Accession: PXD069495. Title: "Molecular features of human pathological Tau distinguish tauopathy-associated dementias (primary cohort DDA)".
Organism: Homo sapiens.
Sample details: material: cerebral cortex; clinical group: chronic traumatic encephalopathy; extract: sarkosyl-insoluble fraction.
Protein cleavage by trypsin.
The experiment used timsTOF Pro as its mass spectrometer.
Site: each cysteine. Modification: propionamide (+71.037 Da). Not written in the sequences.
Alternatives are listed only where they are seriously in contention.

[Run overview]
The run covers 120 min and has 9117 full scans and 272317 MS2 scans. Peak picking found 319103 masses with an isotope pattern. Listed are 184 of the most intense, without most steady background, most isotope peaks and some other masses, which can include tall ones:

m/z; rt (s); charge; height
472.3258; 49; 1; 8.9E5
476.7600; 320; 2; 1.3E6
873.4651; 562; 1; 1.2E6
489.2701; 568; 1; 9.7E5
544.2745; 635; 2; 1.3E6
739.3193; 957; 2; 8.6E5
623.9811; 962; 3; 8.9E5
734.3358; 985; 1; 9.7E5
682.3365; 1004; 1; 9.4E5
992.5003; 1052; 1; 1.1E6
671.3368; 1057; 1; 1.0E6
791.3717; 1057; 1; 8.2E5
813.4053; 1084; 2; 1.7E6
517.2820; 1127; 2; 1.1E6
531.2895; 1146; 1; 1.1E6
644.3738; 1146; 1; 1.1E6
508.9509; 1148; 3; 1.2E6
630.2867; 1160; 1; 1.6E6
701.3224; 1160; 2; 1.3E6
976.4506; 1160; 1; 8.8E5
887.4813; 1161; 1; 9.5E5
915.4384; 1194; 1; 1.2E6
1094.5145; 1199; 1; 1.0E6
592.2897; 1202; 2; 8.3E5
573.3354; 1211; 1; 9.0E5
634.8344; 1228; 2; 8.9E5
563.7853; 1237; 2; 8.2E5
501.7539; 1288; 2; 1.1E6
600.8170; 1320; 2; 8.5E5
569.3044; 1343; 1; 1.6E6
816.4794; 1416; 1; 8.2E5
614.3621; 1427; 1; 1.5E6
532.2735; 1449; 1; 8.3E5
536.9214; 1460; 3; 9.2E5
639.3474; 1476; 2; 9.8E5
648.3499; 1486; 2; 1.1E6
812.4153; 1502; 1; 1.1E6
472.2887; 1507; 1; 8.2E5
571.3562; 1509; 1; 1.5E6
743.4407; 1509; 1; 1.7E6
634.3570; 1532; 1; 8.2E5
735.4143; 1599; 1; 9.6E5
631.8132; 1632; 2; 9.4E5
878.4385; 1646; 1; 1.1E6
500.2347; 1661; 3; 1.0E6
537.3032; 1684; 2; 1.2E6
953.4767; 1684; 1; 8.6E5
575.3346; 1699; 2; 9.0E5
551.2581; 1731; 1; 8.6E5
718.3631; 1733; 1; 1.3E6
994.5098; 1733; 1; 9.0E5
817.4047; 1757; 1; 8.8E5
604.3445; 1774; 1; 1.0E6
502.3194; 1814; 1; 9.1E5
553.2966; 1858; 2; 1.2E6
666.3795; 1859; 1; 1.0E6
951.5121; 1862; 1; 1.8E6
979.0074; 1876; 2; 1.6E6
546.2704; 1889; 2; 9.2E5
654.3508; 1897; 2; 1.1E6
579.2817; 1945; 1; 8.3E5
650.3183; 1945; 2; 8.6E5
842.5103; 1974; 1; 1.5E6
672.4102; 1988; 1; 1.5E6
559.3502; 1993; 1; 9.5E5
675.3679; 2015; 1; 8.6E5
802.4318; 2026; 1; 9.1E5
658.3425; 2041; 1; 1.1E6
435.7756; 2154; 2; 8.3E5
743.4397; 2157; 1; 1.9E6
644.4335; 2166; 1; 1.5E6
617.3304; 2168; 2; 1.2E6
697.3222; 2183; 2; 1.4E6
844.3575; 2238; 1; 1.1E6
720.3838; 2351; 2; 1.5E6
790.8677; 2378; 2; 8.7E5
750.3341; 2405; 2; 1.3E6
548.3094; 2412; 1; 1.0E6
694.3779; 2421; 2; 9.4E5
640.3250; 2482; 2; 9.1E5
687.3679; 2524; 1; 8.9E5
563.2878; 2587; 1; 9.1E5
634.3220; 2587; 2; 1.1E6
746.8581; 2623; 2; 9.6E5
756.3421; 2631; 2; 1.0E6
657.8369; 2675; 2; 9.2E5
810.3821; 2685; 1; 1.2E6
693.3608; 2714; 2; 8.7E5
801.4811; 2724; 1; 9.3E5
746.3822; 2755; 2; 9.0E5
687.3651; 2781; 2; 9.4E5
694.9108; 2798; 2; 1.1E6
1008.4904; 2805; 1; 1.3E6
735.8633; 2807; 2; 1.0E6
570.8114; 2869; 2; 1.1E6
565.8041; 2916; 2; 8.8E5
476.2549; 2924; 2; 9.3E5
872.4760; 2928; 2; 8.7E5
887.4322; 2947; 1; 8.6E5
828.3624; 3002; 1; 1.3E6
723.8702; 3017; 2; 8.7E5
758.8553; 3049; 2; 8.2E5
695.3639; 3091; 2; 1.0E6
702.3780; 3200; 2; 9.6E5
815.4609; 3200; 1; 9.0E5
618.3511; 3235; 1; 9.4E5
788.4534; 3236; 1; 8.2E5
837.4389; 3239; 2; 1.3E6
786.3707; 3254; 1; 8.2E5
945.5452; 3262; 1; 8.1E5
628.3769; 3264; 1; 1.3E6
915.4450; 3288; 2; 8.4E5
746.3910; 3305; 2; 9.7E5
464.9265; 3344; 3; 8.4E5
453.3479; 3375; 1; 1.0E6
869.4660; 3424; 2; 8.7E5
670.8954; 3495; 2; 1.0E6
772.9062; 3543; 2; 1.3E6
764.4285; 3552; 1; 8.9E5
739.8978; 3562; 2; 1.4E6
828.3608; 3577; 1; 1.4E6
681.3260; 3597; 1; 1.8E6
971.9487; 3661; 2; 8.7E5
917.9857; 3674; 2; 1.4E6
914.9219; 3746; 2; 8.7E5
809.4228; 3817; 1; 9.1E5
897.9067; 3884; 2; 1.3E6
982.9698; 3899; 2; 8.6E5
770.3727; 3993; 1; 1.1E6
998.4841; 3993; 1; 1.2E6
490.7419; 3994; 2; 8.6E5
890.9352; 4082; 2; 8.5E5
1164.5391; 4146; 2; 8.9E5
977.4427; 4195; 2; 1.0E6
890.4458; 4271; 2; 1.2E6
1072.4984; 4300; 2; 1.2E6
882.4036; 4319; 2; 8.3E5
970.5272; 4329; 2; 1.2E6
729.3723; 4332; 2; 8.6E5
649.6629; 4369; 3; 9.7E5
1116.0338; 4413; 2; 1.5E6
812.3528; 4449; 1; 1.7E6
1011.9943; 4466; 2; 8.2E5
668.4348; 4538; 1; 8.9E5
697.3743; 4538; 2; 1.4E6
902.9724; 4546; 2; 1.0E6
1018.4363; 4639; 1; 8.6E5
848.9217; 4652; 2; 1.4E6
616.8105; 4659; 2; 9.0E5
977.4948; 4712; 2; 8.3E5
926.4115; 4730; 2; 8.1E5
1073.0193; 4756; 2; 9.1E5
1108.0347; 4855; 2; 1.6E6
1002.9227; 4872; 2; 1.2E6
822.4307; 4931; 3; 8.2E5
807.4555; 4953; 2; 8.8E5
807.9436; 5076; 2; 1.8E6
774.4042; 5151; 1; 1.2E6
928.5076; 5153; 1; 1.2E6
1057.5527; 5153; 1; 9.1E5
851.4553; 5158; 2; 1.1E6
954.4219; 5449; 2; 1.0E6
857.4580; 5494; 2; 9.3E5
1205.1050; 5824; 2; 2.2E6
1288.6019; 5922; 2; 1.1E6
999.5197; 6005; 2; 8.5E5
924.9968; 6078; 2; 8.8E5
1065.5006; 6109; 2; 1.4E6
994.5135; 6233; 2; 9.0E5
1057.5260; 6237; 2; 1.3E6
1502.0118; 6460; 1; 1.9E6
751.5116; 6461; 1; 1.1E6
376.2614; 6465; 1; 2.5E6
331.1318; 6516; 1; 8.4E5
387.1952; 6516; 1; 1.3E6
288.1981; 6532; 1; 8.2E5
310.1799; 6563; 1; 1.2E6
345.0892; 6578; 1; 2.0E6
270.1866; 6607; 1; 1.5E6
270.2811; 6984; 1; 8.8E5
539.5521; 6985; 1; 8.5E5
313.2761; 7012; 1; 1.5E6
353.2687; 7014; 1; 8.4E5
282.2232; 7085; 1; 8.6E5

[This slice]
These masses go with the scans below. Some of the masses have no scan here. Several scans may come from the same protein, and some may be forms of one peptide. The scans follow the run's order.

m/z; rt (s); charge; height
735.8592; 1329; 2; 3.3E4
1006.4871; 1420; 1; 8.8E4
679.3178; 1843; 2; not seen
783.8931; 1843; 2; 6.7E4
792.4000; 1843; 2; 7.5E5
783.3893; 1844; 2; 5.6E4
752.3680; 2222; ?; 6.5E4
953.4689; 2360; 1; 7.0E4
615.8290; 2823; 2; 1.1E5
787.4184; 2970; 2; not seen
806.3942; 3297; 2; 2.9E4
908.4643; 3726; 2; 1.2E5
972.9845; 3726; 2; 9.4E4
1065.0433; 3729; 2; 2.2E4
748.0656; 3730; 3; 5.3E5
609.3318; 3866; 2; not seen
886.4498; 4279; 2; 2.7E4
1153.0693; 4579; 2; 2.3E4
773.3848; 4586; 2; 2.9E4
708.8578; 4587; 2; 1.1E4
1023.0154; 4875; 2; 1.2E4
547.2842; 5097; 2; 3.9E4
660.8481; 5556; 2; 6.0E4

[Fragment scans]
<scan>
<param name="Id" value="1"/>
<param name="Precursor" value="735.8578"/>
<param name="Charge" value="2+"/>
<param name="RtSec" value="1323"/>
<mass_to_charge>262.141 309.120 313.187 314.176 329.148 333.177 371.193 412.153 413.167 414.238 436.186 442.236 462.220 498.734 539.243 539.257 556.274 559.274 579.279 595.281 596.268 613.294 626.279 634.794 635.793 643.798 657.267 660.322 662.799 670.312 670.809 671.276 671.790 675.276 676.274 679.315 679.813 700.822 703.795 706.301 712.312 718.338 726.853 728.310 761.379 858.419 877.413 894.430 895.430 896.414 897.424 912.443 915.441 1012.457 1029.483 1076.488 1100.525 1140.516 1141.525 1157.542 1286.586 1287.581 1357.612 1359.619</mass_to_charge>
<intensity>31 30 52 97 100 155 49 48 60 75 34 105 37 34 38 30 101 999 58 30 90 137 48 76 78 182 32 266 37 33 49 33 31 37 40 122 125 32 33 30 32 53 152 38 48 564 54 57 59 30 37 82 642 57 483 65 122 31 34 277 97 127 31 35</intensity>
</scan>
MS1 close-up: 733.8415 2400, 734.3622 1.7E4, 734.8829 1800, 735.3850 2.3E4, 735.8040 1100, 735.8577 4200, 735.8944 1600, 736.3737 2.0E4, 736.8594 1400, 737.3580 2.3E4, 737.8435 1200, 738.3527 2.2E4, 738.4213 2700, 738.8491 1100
Peptide call: IAEGANGPTTPEADK (prob. 99%)
Peak annotations:
262.141 → y(2)+
333.177 → y(3)+
462.220 → y(4)+
559.274 → y(5)+
660.322 → y(6)+
858.419 → y(8)+
915.441 → y(9)+
1029.483 → y(10)+
1100.525 → y(11)+
1157.542 → y(12)+
579.279 → y(12)++
1286.586 → y(13)+
643.798 → y(13)++
1357.612 → y(14)+
679.315 → y(14)++
314.176 → b(3)+
371.193 → b(4)+
442.236 → b(5)+
556.274 → b(6)+
613.294 → b(7)+
912.443 → b(10)+
897.424 → y(9)-H2O+
1012.457 → y(10)-NH3+
1140.516 → y(12)-NH3+
634.794 → y(13)-H2O++
670.312 → y(14)-H2O++
670.809 → y(14)-NH3++
539.243 → b(6)-NH3+
595.281 → b(7)-H2O+
596.268 → b(7)-NH3+
894.430 → b(10)-H2O+
414.238 → a(5)+
726.853 → prec-H2O++
329.148 → internal AEGA
413.167 → internal PEAD
679.813 → y(14)++ M+1
895.430 → b(10)-H2O+ M+1
1141.525 → y(12)-NH3+ M+1
1287.581 → y(13)+ M+1

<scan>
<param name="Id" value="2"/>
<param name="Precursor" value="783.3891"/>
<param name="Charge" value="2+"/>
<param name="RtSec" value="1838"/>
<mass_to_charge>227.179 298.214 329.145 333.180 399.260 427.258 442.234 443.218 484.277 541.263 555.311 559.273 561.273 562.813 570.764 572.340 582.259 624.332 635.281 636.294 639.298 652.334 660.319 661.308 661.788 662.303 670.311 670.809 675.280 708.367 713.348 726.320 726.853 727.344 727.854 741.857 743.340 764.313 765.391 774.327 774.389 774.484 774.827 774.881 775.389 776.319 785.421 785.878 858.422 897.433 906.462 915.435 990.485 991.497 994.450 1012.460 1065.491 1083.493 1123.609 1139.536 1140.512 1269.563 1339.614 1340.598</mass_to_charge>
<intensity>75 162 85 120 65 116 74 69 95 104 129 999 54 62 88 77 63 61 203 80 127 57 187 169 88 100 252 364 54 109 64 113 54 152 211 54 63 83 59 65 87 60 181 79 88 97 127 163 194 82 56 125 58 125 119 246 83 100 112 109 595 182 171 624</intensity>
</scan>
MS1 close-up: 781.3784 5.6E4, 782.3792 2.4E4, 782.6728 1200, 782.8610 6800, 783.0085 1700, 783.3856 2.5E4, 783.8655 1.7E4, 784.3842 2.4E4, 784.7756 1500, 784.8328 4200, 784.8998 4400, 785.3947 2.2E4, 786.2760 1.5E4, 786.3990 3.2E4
Peptide call: unassigned

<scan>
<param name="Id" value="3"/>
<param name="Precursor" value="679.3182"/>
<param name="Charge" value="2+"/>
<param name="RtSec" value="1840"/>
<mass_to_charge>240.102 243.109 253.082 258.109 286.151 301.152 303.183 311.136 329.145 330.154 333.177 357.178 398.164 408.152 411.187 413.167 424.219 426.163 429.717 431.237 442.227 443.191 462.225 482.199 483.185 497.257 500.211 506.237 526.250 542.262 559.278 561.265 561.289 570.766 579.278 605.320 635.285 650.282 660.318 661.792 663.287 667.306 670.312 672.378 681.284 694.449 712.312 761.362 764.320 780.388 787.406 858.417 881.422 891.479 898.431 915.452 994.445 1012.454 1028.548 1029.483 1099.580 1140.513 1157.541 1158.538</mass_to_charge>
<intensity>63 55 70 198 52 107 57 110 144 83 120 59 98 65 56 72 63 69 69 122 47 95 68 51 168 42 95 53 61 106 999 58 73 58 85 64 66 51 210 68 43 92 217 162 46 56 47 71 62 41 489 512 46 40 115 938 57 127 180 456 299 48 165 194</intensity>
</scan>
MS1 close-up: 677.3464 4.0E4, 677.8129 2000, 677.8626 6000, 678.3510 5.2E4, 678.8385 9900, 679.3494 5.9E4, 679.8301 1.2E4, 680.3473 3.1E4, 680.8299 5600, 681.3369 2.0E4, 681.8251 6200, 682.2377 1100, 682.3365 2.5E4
Against scan 1, the neutral mass is about 113.08 Da lighter. The peaks in common include scan 1's y(4)+, y(5)+, y(6)+, y(8)+, y(9)+, y(10)+, y(12)+ and y(12)++. Moved by the same mass: scan 1's b(4)+ to 258.109 (b(3)+ here), b(6)+ to 443.191 (b(5)+ here), b(7)+ to 500.211 (b(6)+ here).
Peptide call: AEGANGPTTPEADK (prob. 99%)
Peak annotations:
333.177 → y(3)+
462.225 → y(4)+
559.278 → y(5)+
660.318 → y(6)+
761.362 → y(7)+
858.417 → y(8)+
429.717 → y(8)++
915.452 → y(9)+
1029.483 → y(10)+
1157.541 → y(12)+
579.278 → y(12)++
258.109 → b(3)+
329.145 → b(4)+
443.191 → b(5)+
500.211 → b(6)+
898.431 → y(9)-NH3+
1012.454 → y(10)-NH3+
506.237 → y(10)-H2O++
542.262 → y(11)-NH3++
1140.513 → y(12)-NH3+
570.766 → y(12)-NH3++
635.285 → y(13)-NH3++
240.102 → b(3)-H2O+
311.136 → b(4)-H2O+
426.163 → b(5)-NH3+
482.199 → b(6)-H2O+
483.185 → b(6)-NH3+
681.284 → b(8)-NH3+
301.152 → a(4)+
670.312 → prec-H2O++
243.109 → internal GAN
357.178 → internal GPTT
413.167 → internal PEAD
526.250 → internal PTTPE
1158.538 → y(12)+ M+1

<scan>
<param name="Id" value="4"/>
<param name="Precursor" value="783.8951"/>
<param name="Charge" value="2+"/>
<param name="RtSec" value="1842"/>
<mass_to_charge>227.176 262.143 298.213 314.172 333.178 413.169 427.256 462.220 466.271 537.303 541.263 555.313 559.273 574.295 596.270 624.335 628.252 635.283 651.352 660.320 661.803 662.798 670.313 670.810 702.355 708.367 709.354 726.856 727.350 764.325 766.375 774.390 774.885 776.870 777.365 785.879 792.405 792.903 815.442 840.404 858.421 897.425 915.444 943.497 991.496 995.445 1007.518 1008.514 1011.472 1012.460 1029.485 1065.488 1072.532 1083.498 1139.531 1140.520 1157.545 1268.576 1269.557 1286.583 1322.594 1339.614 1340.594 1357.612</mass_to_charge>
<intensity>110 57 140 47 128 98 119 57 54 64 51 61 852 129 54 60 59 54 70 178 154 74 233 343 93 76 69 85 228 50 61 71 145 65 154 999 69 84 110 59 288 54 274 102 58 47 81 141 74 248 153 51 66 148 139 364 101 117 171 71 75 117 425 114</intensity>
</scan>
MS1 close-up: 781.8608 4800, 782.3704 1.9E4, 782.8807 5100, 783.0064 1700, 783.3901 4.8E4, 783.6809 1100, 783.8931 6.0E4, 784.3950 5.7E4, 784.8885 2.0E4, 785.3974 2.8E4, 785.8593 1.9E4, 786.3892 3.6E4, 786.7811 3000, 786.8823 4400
Against scan 1, the neutral mass is about 96.07 Da heavier. Recurring here: that scan's y(2)+, y(3)+, y(4)+, y(5)+, y(6)+, y(8)+ and y(9)+. Moved by the same mass, divided by the ion's charge: scan 1's b(7)+ to 709.354 (b(8)+ here), b(10)+ to 1008.514 (b(11)+ here), y(14)++ to 727.350 (y(15)++ here).
Peptide call: IIAEGAN[-17.0265]GPTTPEADK (prob. 75%)
Peak annotations:
262.143 → y(2)+
333.178 → y(3)+
462.220 → y(4)+
559.273 → y(5)+
660.320 → y(6)+
858.421 → y(8)+
915.444 → y(9)+
1012.460 → y(10)+
1083.498 → y(11)+
1140.520 → y(12)+
1269.557 → y(13)+
635.283 → y(13)++
1340.594 → y(14)+
670.810 → y(14)++
727.350 → y(15)++
227.176 → b(2)+
298.213 → b(3)+
427.256 → b(4)+
555.313 → b(6)+
709.354 → b(8)+
1008.514 → b(11)+
541.263 → y(5)-H2O+
840.404 → y(8)-H2O+
897.425 → y(9)-H2O+
995.445 → y(10)-NH3+
1065.488 → y(11)-H2O+
1322.594 → y(14)-H2O+
661.803 → y(14)-H2O++
466.271 → b(5)-H2O+
537.303 → b(6)-H2O+
774.885 → prec-H2O++
314.172 → internal IAE
413.169 → internal PEAD

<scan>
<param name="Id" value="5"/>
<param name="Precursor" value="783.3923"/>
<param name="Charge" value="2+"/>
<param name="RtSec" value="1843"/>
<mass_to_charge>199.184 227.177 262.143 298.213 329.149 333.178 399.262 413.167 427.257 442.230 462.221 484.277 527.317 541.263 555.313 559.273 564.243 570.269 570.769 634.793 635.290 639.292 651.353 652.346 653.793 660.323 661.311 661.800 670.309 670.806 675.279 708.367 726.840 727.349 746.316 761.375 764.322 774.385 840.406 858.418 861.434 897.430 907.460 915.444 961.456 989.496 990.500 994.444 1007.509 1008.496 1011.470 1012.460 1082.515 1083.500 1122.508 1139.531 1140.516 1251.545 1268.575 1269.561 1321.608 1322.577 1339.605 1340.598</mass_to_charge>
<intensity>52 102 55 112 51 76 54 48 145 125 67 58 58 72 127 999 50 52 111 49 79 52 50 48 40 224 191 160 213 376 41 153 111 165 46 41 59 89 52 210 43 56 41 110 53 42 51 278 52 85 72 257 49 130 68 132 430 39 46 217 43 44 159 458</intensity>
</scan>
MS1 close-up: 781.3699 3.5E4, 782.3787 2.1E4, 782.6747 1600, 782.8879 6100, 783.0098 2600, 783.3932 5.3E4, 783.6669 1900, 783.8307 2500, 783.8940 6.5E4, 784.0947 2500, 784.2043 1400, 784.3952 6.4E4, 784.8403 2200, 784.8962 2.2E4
Peptide call: unassigned

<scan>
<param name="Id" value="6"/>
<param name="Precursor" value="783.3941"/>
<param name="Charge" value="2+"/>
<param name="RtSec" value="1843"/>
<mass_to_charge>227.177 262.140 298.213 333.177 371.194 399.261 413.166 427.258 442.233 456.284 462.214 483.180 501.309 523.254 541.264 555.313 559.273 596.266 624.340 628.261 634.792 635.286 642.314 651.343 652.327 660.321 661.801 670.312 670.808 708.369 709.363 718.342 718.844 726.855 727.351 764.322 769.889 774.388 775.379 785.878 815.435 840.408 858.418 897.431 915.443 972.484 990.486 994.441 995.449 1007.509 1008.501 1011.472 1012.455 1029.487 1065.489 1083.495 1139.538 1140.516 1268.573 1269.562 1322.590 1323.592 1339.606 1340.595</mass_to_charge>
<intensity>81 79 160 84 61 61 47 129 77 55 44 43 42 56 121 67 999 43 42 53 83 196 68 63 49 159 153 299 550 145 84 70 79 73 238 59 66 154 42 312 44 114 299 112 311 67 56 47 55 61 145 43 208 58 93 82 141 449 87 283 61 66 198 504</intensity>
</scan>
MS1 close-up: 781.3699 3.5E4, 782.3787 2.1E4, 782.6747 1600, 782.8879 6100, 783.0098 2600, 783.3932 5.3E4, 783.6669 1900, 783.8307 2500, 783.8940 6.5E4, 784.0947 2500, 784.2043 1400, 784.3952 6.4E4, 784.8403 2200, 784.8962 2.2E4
Peptide call: not identified

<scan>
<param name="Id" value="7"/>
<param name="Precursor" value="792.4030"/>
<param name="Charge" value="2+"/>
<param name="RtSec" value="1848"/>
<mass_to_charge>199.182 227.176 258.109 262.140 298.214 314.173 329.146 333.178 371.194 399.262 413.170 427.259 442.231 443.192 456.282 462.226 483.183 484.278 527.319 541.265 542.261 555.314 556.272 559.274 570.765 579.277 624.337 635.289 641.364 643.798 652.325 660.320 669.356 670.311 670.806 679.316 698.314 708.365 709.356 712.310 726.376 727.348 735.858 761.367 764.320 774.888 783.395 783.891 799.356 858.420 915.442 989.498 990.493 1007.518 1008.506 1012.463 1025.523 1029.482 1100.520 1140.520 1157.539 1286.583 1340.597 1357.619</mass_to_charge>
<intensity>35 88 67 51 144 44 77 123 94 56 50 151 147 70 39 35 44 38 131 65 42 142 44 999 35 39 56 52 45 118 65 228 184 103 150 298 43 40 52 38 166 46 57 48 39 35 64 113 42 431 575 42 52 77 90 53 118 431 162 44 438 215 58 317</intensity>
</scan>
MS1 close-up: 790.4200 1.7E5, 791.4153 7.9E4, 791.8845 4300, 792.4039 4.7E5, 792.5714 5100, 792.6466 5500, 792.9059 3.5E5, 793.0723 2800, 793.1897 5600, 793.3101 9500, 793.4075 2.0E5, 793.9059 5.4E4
Relative to scan 1, this peptide measures about 113.09 Da heavier. Shared peaks include scan 1's y(10)+, y(11)+, y(12)+, y(12)++, y(13)+, y(13)++, y(14)+ and y(14)++. Shifted by that mass: that scan's b(3)+ to 427.259 (b(4)+ here), b(4)+ to 484.278 (b(5)+ here), b(5)+ to 555.314 (b(6)+ here), b(6)+ to 669.356 (b(7)+ here), b(7)+ to 726.376 (b(8)+ here).
Peptide call: IIAEGANGPTTPEADK (prob. 99%)
Peak annotations:
262.140 → y(2)+
333.178 → y(3)+
462.226 → y(4)+
559.274 → y(5)+
660.320 → y(6)+
761.367 → y(7)+
858.420 → y(8)+
915.442 → y(9)+
1029.482 → y(10)+
1100.520 → y(11)+
1157.539 → y(12)+
579.277 → y(12)++
1286.583 → y(13)+
643.798 → y(13)++
1357.619 → y(14)+
679.316 → y(14)++
735.858 → y(15)++
227.176 → b(2)+
298.214 → b(3)+
427.259 → b(4)+
484.278 → b(5)+
555.314 → b(6)+
669.356 → b(7)+
726.376 → b(8)+
1025.523 → b(11)+
541.265 → y(5)-H2O+
1012.463 → y(10)-NH3+
1140.520 → y(12)-NH3+
570.765 → y(12)-NH3++
635.289 → y(13)-NH3++
1340.597 → y(14)-NH3+
670.311 → y(14)-H2O++
670.806 → y(14)-NH3++
727.348 → y(15)-NH3++
652.325 → b(7)-NH3+
708.365 → b(8)-H2O+
709.356 → b(8)-NH3+
1007.518 → b(11)-H2O+
1008.506 → b(11)-NH3+
199.182 → a(2)+
399.262 → a(4)+
456.282 → a(5)+
527.319 → a(6)+
641.364 → a(7)+
783.395 → prec-H2O++
783.891 → prec-NH3++
258.109 → internal AEG
314.173 → internal IAE
329.146 → internal AEGA
371.194 → internal IAEG
413.170 → internal PEAD

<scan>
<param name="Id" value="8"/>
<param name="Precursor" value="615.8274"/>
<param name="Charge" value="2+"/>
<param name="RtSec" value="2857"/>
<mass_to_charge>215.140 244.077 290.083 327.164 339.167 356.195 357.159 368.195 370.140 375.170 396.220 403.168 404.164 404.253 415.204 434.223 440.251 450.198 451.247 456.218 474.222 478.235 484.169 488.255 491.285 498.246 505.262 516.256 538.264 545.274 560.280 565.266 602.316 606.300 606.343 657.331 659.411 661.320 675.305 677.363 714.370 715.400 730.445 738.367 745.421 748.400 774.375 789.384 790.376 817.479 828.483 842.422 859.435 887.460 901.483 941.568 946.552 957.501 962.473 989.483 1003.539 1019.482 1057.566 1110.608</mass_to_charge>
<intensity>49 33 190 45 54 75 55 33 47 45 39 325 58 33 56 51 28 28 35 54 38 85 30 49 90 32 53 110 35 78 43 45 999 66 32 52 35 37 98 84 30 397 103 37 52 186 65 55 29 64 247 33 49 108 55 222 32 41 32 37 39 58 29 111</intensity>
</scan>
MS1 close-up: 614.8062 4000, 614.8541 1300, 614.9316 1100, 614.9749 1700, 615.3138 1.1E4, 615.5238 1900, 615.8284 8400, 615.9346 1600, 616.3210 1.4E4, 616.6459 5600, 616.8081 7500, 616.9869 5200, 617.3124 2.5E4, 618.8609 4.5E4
Peptide call: CDILIPAASEK (prob. 99%)
Peak annotations:
434.223 → y(4)+
505.262 → y(5)+
602.316 → y(6)+
715.400 → y(7)+
828.483 → y(8)+
941.568 → y(9)+
290.083 → b(2)+
403.168 → b(3)+
375.170 → a(3)+
327.164 → internal PAAS

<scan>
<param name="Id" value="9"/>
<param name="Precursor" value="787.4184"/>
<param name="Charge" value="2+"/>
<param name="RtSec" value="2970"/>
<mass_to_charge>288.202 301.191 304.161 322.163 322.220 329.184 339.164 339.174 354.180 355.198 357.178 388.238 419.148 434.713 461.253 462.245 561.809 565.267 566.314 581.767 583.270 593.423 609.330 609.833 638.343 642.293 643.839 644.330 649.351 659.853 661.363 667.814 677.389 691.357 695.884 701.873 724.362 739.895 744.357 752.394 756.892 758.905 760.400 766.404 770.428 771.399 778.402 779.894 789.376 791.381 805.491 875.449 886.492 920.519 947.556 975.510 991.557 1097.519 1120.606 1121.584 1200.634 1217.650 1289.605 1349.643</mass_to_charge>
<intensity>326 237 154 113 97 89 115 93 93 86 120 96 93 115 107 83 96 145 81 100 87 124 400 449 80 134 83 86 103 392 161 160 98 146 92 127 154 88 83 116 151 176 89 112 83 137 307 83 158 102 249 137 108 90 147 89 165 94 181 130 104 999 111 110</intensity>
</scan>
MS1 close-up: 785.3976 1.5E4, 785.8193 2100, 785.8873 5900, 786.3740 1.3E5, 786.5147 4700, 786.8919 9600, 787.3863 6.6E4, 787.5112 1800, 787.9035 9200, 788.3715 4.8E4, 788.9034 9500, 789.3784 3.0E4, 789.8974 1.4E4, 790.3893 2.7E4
Peptide call: GPTTPEADKIFLER (prob. 99%)
Peak annotations:
304.161 → y(2)+
677.389 → y(5)+
805.491 → y(6)+
920.519 → y(7)+
991.557 → y(8)+
1120.606 → y(9)+
1217.650 → y(10)+
609.330 → y(10)++
659.853 → y(11)++
758.905 → y(13)++
357.178 → b(4)+
583.270 → b(6)+
1200.634 → y(10)-NH3+
701.873 → y(12)-NH3++
339.164 → b(4)-H2O+
565.267 → b(6)-H2O+
691.357 → b(13)-H2O++
329.184 → a(4)+
778.402 → prec-H2O++
609.833 → y(10)++ M+1

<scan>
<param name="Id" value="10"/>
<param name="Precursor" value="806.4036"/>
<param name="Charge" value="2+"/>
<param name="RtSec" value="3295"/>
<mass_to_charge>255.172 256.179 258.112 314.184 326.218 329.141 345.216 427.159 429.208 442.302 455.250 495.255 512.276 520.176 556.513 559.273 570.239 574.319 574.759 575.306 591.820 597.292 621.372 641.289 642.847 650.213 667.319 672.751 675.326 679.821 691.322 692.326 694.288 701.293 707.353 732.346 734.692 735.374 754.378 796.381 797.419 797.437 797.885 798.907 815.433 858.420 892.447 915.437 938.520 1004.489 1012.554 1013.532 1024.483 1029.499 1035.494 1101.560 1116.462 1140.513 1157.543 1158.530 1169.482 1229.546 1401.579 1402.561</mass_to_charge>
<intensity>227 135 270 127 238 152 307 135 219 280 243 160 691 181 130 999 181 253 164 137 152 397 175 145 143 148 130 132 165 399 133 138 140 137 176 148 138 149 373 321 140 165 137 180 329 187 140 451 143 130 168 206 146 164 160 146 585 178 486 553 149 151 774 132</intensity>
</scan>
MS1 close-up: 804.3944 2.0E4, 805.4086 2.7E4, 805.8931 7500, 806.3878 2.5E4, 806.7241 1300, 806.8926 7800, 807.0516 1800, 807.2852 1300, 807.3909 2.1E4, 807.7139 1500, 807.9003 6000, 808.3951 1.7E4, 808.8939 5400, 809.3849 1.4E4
Peptide call: [+27.9949]-IIAEGANGPTTPEADK (prob. 40%)
Peak annotations:
559.273 → y(5)+
858.420 → y(8)+
915.437 → y(9)+
1029.499 → y(10)+
1157.543 → y(12)+
255.172 → b(2)+
455.250 → b(4)+
512.276 → b(5)+
754.378 → b(8)+
1140.513 → y(12)-NH3+
1035.494 → b(11)-H2O+
797.885 → prec-NH3++
597.292 → internal PTTPEA

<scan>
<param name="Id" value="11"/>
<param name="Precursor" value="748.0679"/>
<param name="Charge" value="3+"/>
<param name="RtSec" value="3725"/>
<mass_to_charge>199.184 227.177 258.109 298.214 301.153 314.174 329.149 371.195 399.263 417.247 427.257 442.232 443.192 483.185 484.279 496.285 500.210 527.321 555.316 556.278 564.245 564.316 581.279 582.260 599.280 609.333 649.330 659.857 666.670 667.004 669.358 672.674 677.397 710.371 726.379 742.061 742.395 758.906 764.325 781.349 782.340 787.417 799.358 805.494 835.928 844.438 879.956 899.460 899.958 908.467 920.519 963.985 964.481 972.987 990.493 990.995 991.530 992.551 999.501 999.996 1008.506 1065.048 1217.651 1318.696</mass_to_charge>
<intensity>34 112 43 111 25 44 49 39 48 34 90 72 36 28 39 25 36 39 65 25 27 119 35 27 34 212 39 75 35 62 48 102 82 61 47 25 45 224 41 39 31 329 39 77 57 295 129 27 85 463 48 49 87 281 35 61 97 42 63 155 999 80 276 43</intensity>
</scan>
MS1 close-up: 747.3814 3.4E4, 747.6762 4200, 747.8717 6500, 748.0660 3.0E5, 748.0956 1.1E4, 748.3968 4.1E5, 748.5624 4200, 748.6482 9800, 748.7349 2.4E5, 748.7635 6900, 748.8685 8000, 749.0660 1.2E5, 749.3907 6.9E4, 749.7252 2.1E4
Compared with scan 7, the neutral mass is about 658.39 Da heavier. Shared peaks include scan 7's b(2)+, b(3)+, b(4)+, b(5)+, b(6)+, b(7)+ and b(8)+. Shifted by that mass, divided by the ion's charge: scan 7's y(2)+ to 920.519 (y(7)+ here), y(5)+ to 1217.651 (y(10)+ here), y(6)+ to 1318.696 (y(11)+ here), y(12)++ to 908.467 (y(17)++ here), y(13)++ to 972.987 (y(18)++ here).
Peptide call: IIAEGANGPTTPEADKIFLER (prob. 99%)
Peak annotations:
417.247 → y(3)+
564.316 → y(4)+
677.397 → y(5)+
805.494 → y(6)+
920.519 → y(7)+
496.285 → y(8)++
1217.651 → y(10)+
609.333 → y(10)++
1318.696 → y(11)+
659.857 → y(11)++
710.371 → y(12)++
758.906 → y(13)++
787.417 → y(14)++
844.438 → y(15)++
879.956 → y(16)++
908.467 → y(17)++
972.987 → y(18)++
1008.506 → y(19)++
672.674 → y(19)+++
1065.048 → y(20)++
227.177 → b(2)+
298.214 → b(3)+
427.257 → b(4)+
484.279 → b(5)+
555.316 → b(6)+
669.358 → b(7)+
726.379 → b(8)+
835.928 → y(15)-NH3++
899.460 → y(17)-H2O++
899.958 → y(17)-NH3++
963.985 → y(18)-H2O++
964.481 → y(18)-NH3++
999.501 → y(19)-H2O++
999.996 → y(19)-NH3++
199.184 → a(2)+
399.263 → a(4)+
527.321 → a(6)+
742.061 → prec-H2O+++
742.395 → prec-NH3+++
258.109 → internal AEG
314.174 → internal IAE
329.149 → internal AEGA
371.195 → internal IAEG

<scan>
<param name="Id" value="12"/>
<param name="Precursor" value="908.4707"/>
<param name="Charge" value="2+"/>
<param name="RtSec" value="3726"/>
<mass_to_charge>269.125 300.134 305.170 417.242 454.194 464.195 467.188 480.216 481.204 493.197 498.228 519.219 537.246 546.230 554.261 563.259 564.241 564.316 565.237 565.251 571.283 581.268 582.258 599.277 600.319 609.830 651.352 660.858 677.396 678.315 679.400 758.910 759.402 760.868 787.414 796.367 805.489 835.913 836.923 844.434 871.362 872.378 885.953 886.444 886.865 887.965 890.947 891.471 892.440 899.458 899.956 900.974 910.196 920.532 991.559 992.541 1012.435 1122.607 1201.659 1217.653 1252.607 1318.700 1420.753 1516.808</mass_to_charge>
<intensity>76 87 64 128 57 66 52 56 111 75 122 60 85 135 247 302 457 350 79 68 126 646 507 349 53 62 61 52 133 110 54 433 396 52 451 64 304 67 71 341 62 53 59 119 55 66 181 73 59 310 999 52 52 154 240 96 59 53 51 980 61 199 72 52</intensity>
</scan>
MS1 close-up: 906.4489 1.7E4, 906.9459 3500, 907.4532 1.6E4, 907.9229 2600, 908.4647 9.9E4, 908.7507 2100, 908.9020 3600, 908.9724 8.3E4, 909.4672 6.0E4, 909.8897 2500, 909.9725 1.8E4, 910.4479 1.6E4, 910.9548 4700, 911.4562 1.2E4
Compared with scan 9, this peptide measures about 242.10 Da heavier. Shared peaks include scan 9's y(5)+, y(6)+, y(7)+, y(8)+, y(10)+ and y(13)++. Moved by the same mass: that scan's b(4)+ to 599.277 (b(7)+ here).
Peptide call: GANGPTTPEADKIFLER (prob. 99%)
Peak annotations:
417.242 → y(3)+
564.316 → y(4)+
677.396 → y(5)+
805.489 → y(6)+
920.532 → y(7)+
991.559 → y(8)+
1217.653 → y(10)+
1318.700 → y(11)+
1516.808 → y(13)+
758.910 → y(13)++
787.414 → y(14)++
844.434 → y(15)++
300.134 → b(4)+
498.228 → b(6)+
599.277 → b(7)+
1252.607 → b(13)+
600.319 → y(10)-H2O++
651.352 → y(11)-NH3++
835.913 → y(15)-NH3++
480.216 → b(6)-H2O+
481.204 → b(6)-NH3+
581.268 → b(7)-H2O+
582.258 → b(7)-NH3+
678.315 → b(8)-H2O+
571.283 → a(7)+
899.458 → prec-H2O++
899.956 → prec-NH3++
269.125 → internal NGP

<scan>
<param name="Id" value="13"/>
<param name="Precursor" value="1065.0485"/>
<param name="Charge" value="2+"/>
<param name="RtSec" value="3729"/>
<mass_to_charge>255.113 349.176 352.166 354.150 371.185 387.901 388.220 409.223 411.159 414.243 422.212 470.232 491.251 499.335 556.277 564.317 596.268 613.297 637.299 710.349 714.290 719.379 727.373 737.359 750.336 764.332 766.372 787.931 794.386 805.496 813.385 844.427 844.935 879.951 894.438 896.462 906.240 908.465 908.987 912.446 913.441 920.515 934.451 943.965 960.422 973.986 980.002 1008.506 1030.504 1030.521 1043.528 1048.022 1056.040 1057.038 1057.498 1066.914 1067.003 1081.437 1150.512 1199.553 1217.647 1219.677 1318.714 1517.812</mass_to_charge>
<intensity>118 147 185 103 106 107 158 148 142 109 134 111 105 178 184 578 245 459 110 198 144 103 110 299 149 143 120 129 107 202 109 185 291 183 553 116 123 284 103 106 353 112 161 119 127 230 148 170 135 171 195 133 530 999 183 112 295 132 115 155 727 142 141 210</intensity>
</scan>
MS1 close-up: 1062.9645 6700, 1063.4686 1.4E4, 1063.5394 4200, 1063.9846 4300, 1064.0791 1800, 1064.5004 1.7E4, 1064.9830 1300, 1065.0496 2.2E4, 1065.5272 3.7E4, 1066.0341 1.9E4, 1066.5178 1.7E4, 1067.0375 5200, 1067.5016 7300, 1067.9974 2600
Relative to scan 11, this peptide measures about 113.10 Da lighter. The two peak together, so the shorter may have broken off the longer in the ion source. The peaks in common include that scan's y(6)+, y(7)+, y(10)+, y(11)+, y(15)++, y(16)++, y(17)++ and y(19)++.
Peptide call: IAEGANGPTTPEADKIFLER (prob. 99%)
Peak annotations:
564.317 → y(4)+
805.496 → y(6)+
920.515 → y(7)+
1217.647 → y(10)+
1318.714 → y(11)+
844.427 → y(15)++
879.951 → y(16)++
908.465 → y(17)++
1008.506 → y(19)++
556.277 → b(6)+
613.297 → b(7)+
710.349 → b(8)+
912.446 → b(10)+
596.268 → b(7)-NH3+
894.438 → b(10)-H2O+
1056.040 → prec-H2O++
844.935 → y(15)++ M+1

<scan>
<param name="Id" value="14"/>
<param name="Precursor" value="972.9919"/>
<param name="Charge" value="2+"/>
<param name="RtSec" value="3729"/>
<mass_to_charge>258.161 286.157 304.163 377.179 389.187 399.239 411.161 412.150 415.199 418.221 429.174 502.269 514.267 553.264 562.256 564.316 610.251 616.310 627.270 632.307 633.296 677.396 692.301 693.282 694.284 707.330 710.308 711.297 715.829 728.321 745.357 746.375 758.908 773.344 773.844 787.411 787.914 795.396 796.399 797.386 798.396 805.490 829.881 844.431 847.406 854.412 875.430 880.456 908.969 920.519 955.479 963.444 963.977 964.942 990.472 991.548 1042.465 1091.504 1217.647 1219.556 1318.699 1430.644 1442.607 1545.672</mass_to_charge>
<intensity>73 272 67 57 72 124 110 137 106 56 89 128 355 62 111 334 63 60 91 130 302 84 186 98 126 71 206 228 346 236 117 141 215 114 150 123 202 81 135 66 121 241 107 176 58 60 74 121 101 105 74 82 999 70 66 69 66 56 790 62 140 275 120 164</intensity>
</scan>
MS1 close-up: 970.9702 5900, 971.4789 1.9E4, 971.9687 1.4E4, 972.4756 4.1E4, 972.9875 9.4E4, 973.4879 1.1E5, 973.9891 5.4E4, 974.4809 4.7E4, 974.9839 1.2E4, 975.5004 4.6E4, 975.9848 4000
Relative to scan 12, this peptide measures about 129.04 Da heavier. The peaks in common include scan 12's y(6)+, y(7)+, y(8)+, y(10)+, y(11)+, y(13)++, y(14)++ and y(15)++. Moved by the same mass: scan 12's b(4)+ to 429.174 (b(5)+ here), b(6)+ to 627.270 (b(7)+ here), b(7)+ to 728.321 (b(8)+ here).
Peptide call: EGANGPTTPEADKIFLER (prob. 99%)
Peak annotations:
304.163 → y(2)+
564.316 → y(4)+
677.396 → y(5)+
805.490 → y(6)+
920.519 → y(7)+
991.548 → y(8)+
1217.647 → y(10)+
1318.699 → y(11)+
758.908 → y(13)++
787.411 → y(14)++
844.431 → y(15)++
429.174 → b(5)+
627.270 → b(7)+
728.321 → b(8)+
399.239 → y(3)-H2O+
411.161 → b(5)-H2O+
412.150 → b(5)-NH3+
610.251 → b(7)-NH3+
710.308 → b(8)-H2O+
711.297 → b(8)-NH3+
963.977 → prec-H2O++
787.914 → y(14)++ M+1

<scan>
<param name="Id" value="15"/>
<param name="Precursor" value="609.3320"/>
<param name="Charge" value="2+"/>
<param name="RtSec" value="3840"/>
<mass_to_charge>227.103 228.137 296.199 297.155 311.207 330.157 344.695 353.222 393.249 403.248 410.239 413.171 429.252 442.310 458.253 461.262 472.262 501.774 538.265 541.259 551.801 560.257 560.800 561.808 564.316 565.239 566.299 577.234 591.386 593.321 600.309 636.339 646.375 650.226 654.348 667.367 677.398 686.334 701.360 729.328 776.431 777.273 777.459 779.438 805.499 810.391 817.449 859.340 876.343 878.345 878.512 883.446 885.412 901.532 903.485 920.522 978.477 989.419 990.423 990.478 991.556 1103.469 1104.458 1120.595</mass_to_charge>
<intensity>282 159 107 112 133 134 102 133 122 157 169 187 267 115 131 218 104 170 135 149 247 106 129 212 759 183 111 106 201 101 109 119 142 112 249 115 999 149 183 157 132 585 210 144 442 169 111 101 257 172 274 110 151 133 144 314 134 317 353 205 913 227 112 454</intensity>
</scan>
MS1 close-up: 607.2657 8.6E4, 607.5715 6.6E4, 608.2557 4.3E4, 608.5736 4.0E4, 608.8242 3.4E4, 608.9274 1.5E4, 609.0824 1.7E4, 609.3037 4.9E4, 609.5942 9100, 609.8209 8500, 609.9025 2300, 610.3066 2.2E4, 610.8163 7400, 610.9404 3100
Compared with scan 9, this peptide measures about 356.17 Da lighter. The peaks in common include scan 9's y(5)+, y(6)+, y(7)+, y(8)+ and y(9)+. Moved by the same mass: scan 9's b(6)+ to 227.103 (b(2)+ here).
Peptide call: PEADKIFLER (prob. 99%)
Peak annotations:
564.316 → y(4)+
677.398 → y(5)+
805.499 → y(6)+
403.248 → y(6)++
920.522 → y(7)+
991.556 → y(8)+
1120.595 → y(9)+
560.800 → y(9)++
227.103 → b(2)+
413.171 → b(4)+
541.259 → b(5)+
654.348 → b(6)+
903.485 → y(7)-NH3+
551.801 → y(9)-H2O++
636.339 → b(6)-H2O+

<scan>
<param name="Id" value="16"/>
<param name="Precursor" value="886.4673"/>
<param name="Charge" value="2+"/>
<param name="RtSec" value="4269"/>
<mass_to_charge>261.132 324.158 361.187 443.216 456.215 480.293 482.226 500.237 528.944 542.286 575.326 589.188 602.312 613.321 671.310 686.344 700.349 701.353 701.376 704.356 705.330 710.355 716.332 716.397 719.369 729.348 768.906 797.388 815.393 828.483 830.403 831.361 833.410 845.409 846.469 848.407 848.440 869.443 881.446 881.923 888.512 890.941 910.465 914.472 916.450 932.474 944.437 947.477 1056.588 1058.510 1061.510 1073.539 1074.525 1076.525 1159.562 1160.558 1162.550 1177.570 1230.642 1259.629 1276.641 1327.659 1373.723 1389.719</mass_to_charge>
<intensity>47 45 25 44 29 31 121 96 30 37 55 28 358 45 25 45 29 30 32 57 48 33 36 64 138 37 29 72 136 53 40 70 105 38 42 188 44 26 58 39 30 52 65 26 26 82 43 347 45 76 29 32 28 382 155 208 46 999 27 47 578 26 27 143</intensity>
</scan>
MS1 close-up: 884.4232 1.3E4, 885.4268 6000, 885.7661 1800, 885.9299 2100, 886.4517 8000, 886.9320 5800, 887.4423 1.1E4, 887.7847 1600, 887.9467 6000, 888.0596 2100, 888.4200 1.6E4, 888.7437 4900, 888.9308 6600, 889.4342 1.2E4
Compared with scan 8, the neutral mass is about 541.28 Da heavier. Recurring here: scan 8's y(6)+ and y(8)+. Shifted by that mass: that scan's b(2)+ to 831.361 (b(7)+ here), b(3)+ to 944.437 (b(8)+ here).
Peptide call: ILEADCDILIPAASEK (prob. 65%)
Peak annotations:
602.312 → y(6)+
828.483 → y(8)+
1056.588 → y(10)+
1230.642 → y(11)+
542.286 → b(5)+
716.332 → b(6)+
831.361 → b(7)+
944.437 → b(8)+
1327.659 → y(12)-H2O+
700.349 → y(13)-NH3++
916.450 → a(8)+

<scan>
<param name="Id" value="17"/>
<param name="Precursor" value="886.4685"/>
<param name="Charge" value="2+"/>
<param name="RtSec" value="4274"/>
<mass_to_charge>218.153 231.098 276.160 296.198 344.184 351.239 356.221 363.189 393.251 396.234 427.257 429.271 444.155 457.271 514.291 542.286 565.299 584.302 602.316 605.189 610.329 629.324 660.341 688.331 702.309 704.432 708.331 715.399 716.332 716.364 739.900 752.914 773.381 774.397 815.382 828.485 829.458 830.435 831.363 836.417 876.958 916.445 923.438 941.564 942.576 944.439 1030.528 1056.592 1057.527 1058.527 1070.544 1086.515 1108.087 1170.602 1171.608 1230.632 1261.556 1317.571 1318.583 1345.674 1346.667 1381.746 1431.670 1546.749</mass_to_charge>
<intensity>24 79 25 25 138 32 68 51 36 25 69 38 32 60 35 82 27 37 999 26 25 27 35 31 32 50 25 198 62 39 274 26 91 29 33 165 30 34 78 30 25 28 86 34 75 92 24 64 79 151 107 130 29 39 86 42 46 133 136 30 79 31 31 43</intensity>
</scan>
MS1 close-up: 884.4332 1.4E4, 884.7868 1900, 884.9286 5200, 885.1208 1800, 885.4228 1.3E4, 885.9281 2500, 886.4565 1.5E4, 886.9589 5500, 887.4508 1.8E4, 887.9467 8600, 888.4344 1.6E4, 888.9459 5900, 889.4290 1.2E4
Against scan 8, this peptide measures about 541.28 Da heavier. Shared peaks include that scan's y(6)+, y(7)+, y(8)+ and y(9)+. Moved by the same mass: scan 8's b(2)+ to 831.363 (b(7)+ here), b(3)+ to 944.439 (b(8)+ here).
Peptide call: ILEADCDILIPAASEK (prob. 99%)
Peak annotations:
276.160 → y(2)+
363.189 → y(3)+
602.316 → y(6)+
715.399 → y(7)+
828.485 → y(8)+
941.564 → y(9)+
1056.592 → y(10)+
1230.632 → y(11)+
1345.674 → y(12)+
773.381 → y(14)++
356.221 → b(3)+
427.257 → b(4)+
542.286 → b(5)+
716.332 → b(6)+
831.363 → b(7)+
944.439 → b(8)+
1057.527 → b(9)+
1170.602 → b(10)+
584.302 → y(6)-H2O+
514.291 → a(5)+
688.331 → a(6)+
916.445 → a(8)+

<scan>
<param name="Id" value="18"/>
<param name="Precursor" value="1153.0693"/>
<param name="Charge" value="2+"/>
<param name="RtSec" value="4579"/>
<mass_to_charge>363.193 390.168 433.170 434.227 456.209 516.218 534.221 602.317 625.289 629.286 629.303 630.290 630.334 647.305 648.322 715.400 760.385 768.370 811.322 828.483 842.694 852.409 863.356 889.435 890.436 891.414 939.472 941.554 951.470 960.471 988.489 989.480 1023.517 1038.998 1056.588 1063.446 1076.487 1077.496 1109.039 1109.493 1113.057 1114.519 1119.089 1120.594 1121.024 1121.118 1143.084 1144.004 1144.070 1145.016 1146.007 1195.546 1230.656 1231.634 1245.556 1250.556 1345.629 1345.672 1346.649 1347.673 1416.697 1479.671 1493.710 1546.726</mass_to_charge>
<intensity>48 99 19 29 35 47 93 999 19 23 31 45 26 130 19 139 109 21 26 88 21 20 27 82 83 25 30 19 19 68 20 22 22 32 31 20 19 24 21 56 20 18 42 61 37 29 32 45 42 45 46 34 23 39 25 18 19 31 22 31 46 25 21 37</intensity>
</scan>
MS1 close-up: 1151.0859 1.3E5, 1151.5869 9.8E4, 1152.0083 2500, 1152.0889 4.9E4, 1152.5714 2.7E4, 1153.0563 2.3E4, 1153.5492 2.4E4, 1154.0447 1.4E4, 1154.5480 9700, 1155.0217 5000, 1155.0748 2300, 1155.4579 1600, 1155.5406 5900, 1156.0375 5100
Relative to scan 17, this peptide measures about 533.20 Da heavier. Shared peaks include that scan's y(3)+, y(6)+, y(7)+, y(8)+, y(10)+, y(11)+ and y(12)+. Shifted by that mass: that scan's b(3)+ to 889.435 (b(8)+ here), b(4)+ to 960.471 (b(9)+ here).
Peptide call: PYEGSILEADCDILIPAASEK (prob. 99%)
Peak annotations:
363.193 → y(3)+
434.227 → y(4)+
602.317 → y(6)+
715.400 → y(7)+
828.483 → y(8)+
1056.588 → y(10)+
1230.656 → y(11)+
1345.672 → y(12)+
1416.697 → y(13)+
390.168 → b(3)+
534.221 → b(5)+
647.305 → b(6)+
760.385 → b(7)+
889.435 → b(8)+
960.471 → b(9)+
516.218 → b(5)-H2O+
629.286 → b(6)-H2O+
1144.070 → prec-H2O++
456.209 → internal PAASE
890.436 → b(8)+ M+1

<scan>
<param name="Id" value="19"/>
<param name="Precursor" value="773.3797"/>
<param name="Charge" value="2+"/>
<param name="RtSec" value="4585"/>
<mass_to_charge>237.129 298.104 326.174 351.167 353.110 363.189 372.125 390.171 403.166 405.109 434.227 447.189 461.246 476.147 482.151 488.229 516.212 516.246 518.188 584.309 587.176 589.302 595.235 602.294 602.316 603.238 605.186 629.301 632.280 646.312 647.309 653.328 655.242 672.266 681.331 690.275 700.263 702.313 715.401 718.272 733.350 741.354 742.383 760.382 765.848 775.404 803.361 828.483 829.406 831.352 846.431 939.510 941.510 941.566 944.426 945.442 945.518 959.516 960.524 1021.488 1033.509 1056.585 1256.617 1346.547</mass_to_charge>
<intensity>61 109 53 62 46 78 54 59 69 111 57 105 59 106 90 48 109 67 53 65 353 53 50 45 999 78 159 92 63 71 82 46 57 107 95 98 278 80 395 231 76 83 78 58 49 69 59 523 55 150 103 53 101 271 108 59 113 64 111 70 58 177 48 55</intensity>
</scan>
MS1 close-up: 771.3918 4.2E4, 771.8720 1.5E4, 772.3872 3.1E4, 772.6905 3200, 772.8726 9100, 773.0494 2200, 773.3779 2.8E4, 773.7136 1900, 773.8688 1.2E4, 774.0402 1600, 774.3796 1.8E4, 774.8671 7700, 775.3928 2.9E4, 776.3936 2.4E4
Compared with scan 17, this peptide measures about 226.18 Da lighter. The peaks in common include that scan's y(3)+, y(6)+, y(7)+, y(8)+, y(9)+ and y(10)+. Shifted by that mass: that scan's b(7)+ to 605.186 (b(5)+ here), b(8)+ to 718.272 (b(6)+ here), b(9)+ to 831.352 (b(7)+ here), b(10)+ to 944.426 (b(8)+ here).
Peptide call: EADCDILIPAASEK (prob. 99%)
Peak annotations:
363.189 → y(3)+
434.227 → y(4)+
602.316 → y(6)+
715.401 → y(7)+
828.483 → y(8)+
941.566 → y(9)+
1056.585 → y(10)+
605.186 → b(5)+
718.272 → b(6)+
831.352 → b(7)+
944.426 → b(8)+
488.229 → y(5)-NH3+
584.309 → y(6)-H2O+
298.104 → b(3)-H2O+
587.176 → b(5)-H2O+
700.263 → b(6)-H2O+
690.275 → a(6)+
803.361 → a(7)+
403.166 → internal CDI
405.109 → internal DCD
476.147 → internal ADCD
516.246 → internal CDIL
518.188 → internal DCDI

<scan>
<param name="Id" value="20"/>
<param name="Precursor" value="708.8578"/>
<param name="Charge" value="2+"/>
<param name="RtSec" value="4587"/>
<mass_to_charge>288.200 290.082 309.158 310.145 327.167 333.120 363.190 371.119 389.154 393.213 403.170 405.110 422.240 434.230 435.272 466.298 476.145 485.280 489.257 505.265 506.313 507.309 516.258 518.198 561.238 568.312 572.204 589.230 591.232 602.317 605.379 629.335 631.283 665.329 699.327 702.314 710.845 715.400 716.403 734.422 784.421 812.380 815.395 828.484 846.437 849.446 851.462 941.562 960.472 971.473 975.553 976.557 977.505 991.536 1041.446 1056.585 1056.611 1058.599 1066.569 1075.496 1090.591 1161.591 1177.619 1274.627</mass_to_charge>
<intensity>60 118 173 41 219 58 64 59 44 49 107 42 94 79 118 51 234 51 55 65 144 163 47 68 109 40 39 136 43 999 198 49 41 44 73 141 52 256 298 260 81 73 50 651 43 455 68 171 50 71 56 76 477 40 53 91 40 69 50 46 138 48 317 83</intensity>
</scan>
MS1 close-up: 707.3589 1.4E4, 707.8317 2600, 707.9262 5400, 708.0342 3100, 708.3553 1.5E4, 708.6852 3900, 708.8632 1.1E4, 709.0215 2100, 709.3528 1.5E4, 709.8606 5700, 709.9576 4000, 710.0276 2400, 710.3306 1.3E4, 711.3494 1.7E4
Relative to scan 19, this peptide measures about 129.04 Da lighter. Shared peaks include scan 19's y(3)+, y(4)+, y(6)+, y(7)+, y(8)+, y(9)+ and y(10)+. Shifted by that mass: that scan's b(5)+ to 476.145 (b(4)+ here), b(6)+ to 589.230 (b(5)+ here), b(7)+ to 702.314 (b(6)+ here), b(8)+ to 815.395 (b(7)+ here).
Peptide call: ADCDILIPAASEK (prob. 99%)
Peak annotations:
363.190 → y(3)+
434.230 → y(4)+
505.265 → y(5)+
602.317 → y(6)+
715.400 → y(7)+
828.484 → y(8)+
941.562 → y(9)+
1056.585 → y(10)+
476.145 → b(4)+
589.230 → b(5)+
702.314 → b(6)+
815.395 → b(7)+
333.120 → a(3)+
561.238 → a(5)+
327.167 → internal PAAS
405.110 → internal DCD

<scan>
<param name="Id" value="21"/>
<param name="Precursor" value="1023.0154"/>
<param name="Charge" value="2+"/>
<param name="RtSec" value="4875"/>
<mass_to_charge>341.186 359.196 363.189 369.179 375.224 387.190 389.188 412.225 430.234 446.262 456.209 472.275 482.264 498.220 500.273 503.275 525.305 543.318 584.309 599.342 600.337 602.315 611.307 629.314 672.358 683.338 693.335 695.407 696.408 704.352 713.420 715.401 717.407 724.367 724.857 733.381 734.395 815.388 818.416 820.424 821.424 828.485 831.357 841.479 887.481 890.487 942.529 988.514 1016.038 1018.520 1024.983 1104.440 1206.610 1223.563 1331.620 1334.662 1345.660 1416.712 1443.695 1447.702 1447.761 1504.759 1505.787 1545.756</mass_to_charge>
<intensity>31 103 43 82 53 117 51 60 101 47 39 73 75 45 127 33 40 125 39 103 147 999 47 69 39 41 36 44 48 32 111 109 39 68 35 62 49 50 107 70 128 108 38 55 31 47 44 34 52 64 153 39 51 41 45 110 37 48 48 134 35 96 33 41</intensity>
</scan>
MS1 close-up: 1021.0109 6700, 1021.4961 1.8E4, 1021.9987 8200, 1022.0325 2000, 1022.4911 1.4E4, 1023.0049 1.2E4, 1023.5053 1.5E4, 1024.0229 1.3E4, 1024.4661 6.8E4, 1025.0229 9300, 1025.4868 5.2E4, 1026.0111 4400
Against scan 18, the neutral mass is about 260.11 Da lighter. The peaks in common include that scan's y(3)+, y(6)+, y(7)+, y(8)+, y(12)+ and y(13)+. Moved by the same mass: scan 18's b(6)+ to 387.190 (b(4)+ here), b(7)+ to 500.273 (b(5)+ here), b(8)+ to 629.314 (b(6)+ here).
Peptide call: EGSILEADCDILIPAASEK (prob. 99%)
Peak annotations:
363.189 → y(3)+
602.315 → y(6)+
715.401 → y(7)+
828.485 → y(8)+
1345.660 → y(12)+
1416.712 → y(13)+
1545.756 → y(14)+
387.190 → b(4)+
500.273 → b(5)+
629.314 → b(6)+
815.388 → b(8)+
1104.440 → b(10)+
1443.695 → b(13)+
584.309 → y(6)-H2O+
369.179 → b(4)-H2O+
482.264 → b(5)-H2O+
611.307 → b(6)-H2O+
359.196 → a(4)+
472.275 → a(5)+
456.209 → internal PAASE

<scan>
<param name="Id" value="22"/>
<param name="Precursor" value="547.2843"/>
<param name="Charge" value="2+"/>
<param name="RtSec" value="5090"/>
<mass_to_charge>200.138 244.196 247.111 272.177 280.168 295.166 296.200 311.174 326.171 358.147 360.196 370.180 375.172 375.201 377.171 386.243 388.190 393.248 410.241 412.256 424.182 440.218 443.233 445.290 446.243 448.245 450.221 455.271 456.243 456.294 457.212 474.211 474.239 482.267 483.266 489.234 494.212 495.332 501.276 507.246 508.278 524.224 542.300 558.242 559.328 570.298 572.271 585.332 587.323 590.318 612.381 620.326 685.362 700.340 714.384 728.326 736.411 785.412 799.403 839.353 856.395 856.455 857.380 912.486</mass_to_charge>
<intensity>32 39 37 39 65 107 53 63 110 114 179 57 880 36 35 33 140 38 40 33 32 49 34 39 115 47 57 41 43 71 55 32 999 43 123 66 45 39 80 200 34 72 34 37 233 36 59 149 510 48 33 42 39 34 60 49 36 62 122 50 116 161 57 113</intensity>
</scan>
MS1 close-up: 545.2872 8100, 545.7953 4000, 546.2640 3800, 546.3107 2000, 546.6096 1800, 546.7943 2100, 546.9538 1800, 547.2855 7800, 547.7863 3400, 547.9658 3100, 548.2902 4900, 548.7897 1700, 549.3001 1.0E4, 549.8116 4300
Peptide call: NIM[+15.9949]VIPDLY (prob. 99%)
Peak annotations:
295.166 → y(2)+
507.246 → y(4)+
620.326 → y(5)+
375.172 → b(3)+
474.239 → b(4)+
587.323 → b(5)+
799.403 → b(7)+
912.486 → b(8)+
489.234 → y(4)-H2O+
311.174 → b(3)-CH4SO+
358.147 → b(3)-NH3+
410.241 → b(4)-CH4SO+
457.212 → b(4)-NH3+
570.298 → b(5)-NH3+
200.138 → a(2)+
446.243 → a(4)+
559.328 → a(5)+
247.111 → internal M[+15.9949]V
326.171 → internal IPD
360.196 → internal IM[+15.9949]V

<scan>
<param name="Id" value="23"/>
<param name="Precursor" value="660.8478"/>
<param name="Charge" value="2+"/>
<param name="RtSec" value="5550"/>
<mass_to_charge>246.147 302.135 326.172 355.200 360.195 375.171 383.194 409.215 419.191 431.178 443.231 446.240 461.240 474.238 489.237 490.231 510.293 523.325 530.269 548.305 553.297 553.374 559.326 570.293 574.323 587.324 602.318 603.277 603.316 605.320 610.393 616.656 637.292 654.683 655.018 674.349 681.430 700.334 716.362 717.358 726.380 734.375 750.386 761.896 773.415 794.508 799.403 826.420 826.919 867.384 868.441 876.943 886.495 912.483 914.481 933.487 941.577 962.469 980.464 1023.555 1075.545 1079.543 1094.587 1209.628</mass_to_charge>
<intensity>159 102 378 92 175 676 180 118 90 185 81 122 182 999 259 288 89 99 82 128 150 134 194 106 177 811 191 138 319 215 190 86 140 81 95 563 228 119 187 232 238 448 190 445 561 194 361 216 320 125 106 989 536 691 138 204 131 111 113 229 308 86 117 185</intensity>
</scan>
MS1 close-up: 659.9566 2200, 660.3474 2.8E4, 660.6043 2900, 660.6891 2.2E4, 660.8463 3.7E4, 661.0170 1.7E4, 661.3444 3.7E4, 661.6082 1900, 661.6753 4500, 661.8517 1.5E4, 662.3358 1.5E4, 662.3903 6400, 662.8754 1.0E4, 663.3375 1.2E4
Against scan 22, this peptide measures about 227.13 Da heavier. The peaks in common include that scan's b(3)+, b(4)+, b(5)+, b(7)+ and b(8)+. Moved by the same mass: scan 22's y(4)+ to 734.375 (y(6)+ here).
Peptide call: NIM[+15.9949]VIPDLYLN (prob. 99%)
Peak annotations:
246.147 → y(2)+
409.215 → y(3)+
734.375 → y(6)+
375.171 → b(3)+
474.238 → b(4)+
587.324 → b(5)+
799.403 → b(7)+
912.483 → b(8)+
1075.545 → b(9)+
716.362 → y(6)-H2O+
717.358 → y(6)-NH3+
523.325 → b(5)-CH4SO+
570.293 → b(5)-NH3+
559.326 → a(5)+
326.172 → internal IPD
360.195 → internal IM[+15.9949]V
489.237 → internal PDLY
602.318 → internal PDLYL

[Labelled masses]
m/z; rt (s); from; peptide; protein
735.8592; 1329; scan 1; IAEGANGPTTPEADK; GLUD1 (or a close relative)
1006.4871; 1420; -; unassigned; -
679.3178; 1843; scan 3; AEGANGPTTPEADK; GLUD1 (or a close relative)
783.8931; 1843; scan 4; IIAEGAN[-17.0265]GPTTPEADK (uncertain); GLUD1 (or a close relative), if the peptide is right
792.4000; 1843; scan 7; IIAEGANGPTTPEADK; GLUD1 (or a close relative)
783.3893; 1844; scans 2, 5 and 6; unassigned; -
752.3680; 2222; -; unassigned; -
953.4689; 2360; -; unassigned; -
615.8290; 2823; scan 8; CDILIPAASEK; GLUD1
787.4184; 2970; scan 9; GPTTPEADKIFLER; GLUD1 (or a close relative)
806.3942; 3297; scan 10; [+27.9949]-IIAEGANGPTTPEADK (only a guess); GLUD1 (or a close relative), if the peptide is right
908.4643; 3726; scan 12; GANGPTTPEADKIFLER; GLUD1 (or a close relative)
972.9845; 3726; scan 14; EGANGPTTPEADKIFLER; GLUD1 (or a close relative)
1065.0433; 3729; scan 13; IAEGANGPTTPEADKIFLER; GLUD1 (or a close relative)
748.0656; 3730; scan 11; IIAEGANGPTTPEADKIFLER; GLUD1 (or a close relative)
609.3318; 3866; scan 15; PEADKIFLER; GLUD1 (or a close relative)
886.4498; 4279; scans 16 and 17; ILEADCDILIPAASEK; GLUD1
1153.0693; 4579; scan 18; PYEGSILEADCDILIPAASEK; GLUD1
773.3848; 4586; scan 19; EADCDILIPAASEK; GLUD1
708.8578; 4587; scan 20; ADCDILIPAASEK; GLUD1
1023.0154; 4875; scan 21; EGSILEADCDILIPAASEK; GLUD1
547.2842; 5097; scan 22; NIM[+15.9949]VIPDLY; GLUD1
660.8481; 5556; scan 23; NIM[+15.9949]VIPDLYLN; GLUD1

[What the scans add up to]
- Scans 1, 3, 7, 8, 9, 11, 12, 13, 14, 15, 17, 18, 19, 20, 21, 22 and 23: 17 peptides of Glutamate dehydrogenase 1, mitochondrial (GLUD1, P00367). These scans cover residues 366-386 and 400-431 of its 558 residues. 9 of the peptides could also come from a close relative. Scans 4, 10 and 16 may belong here too.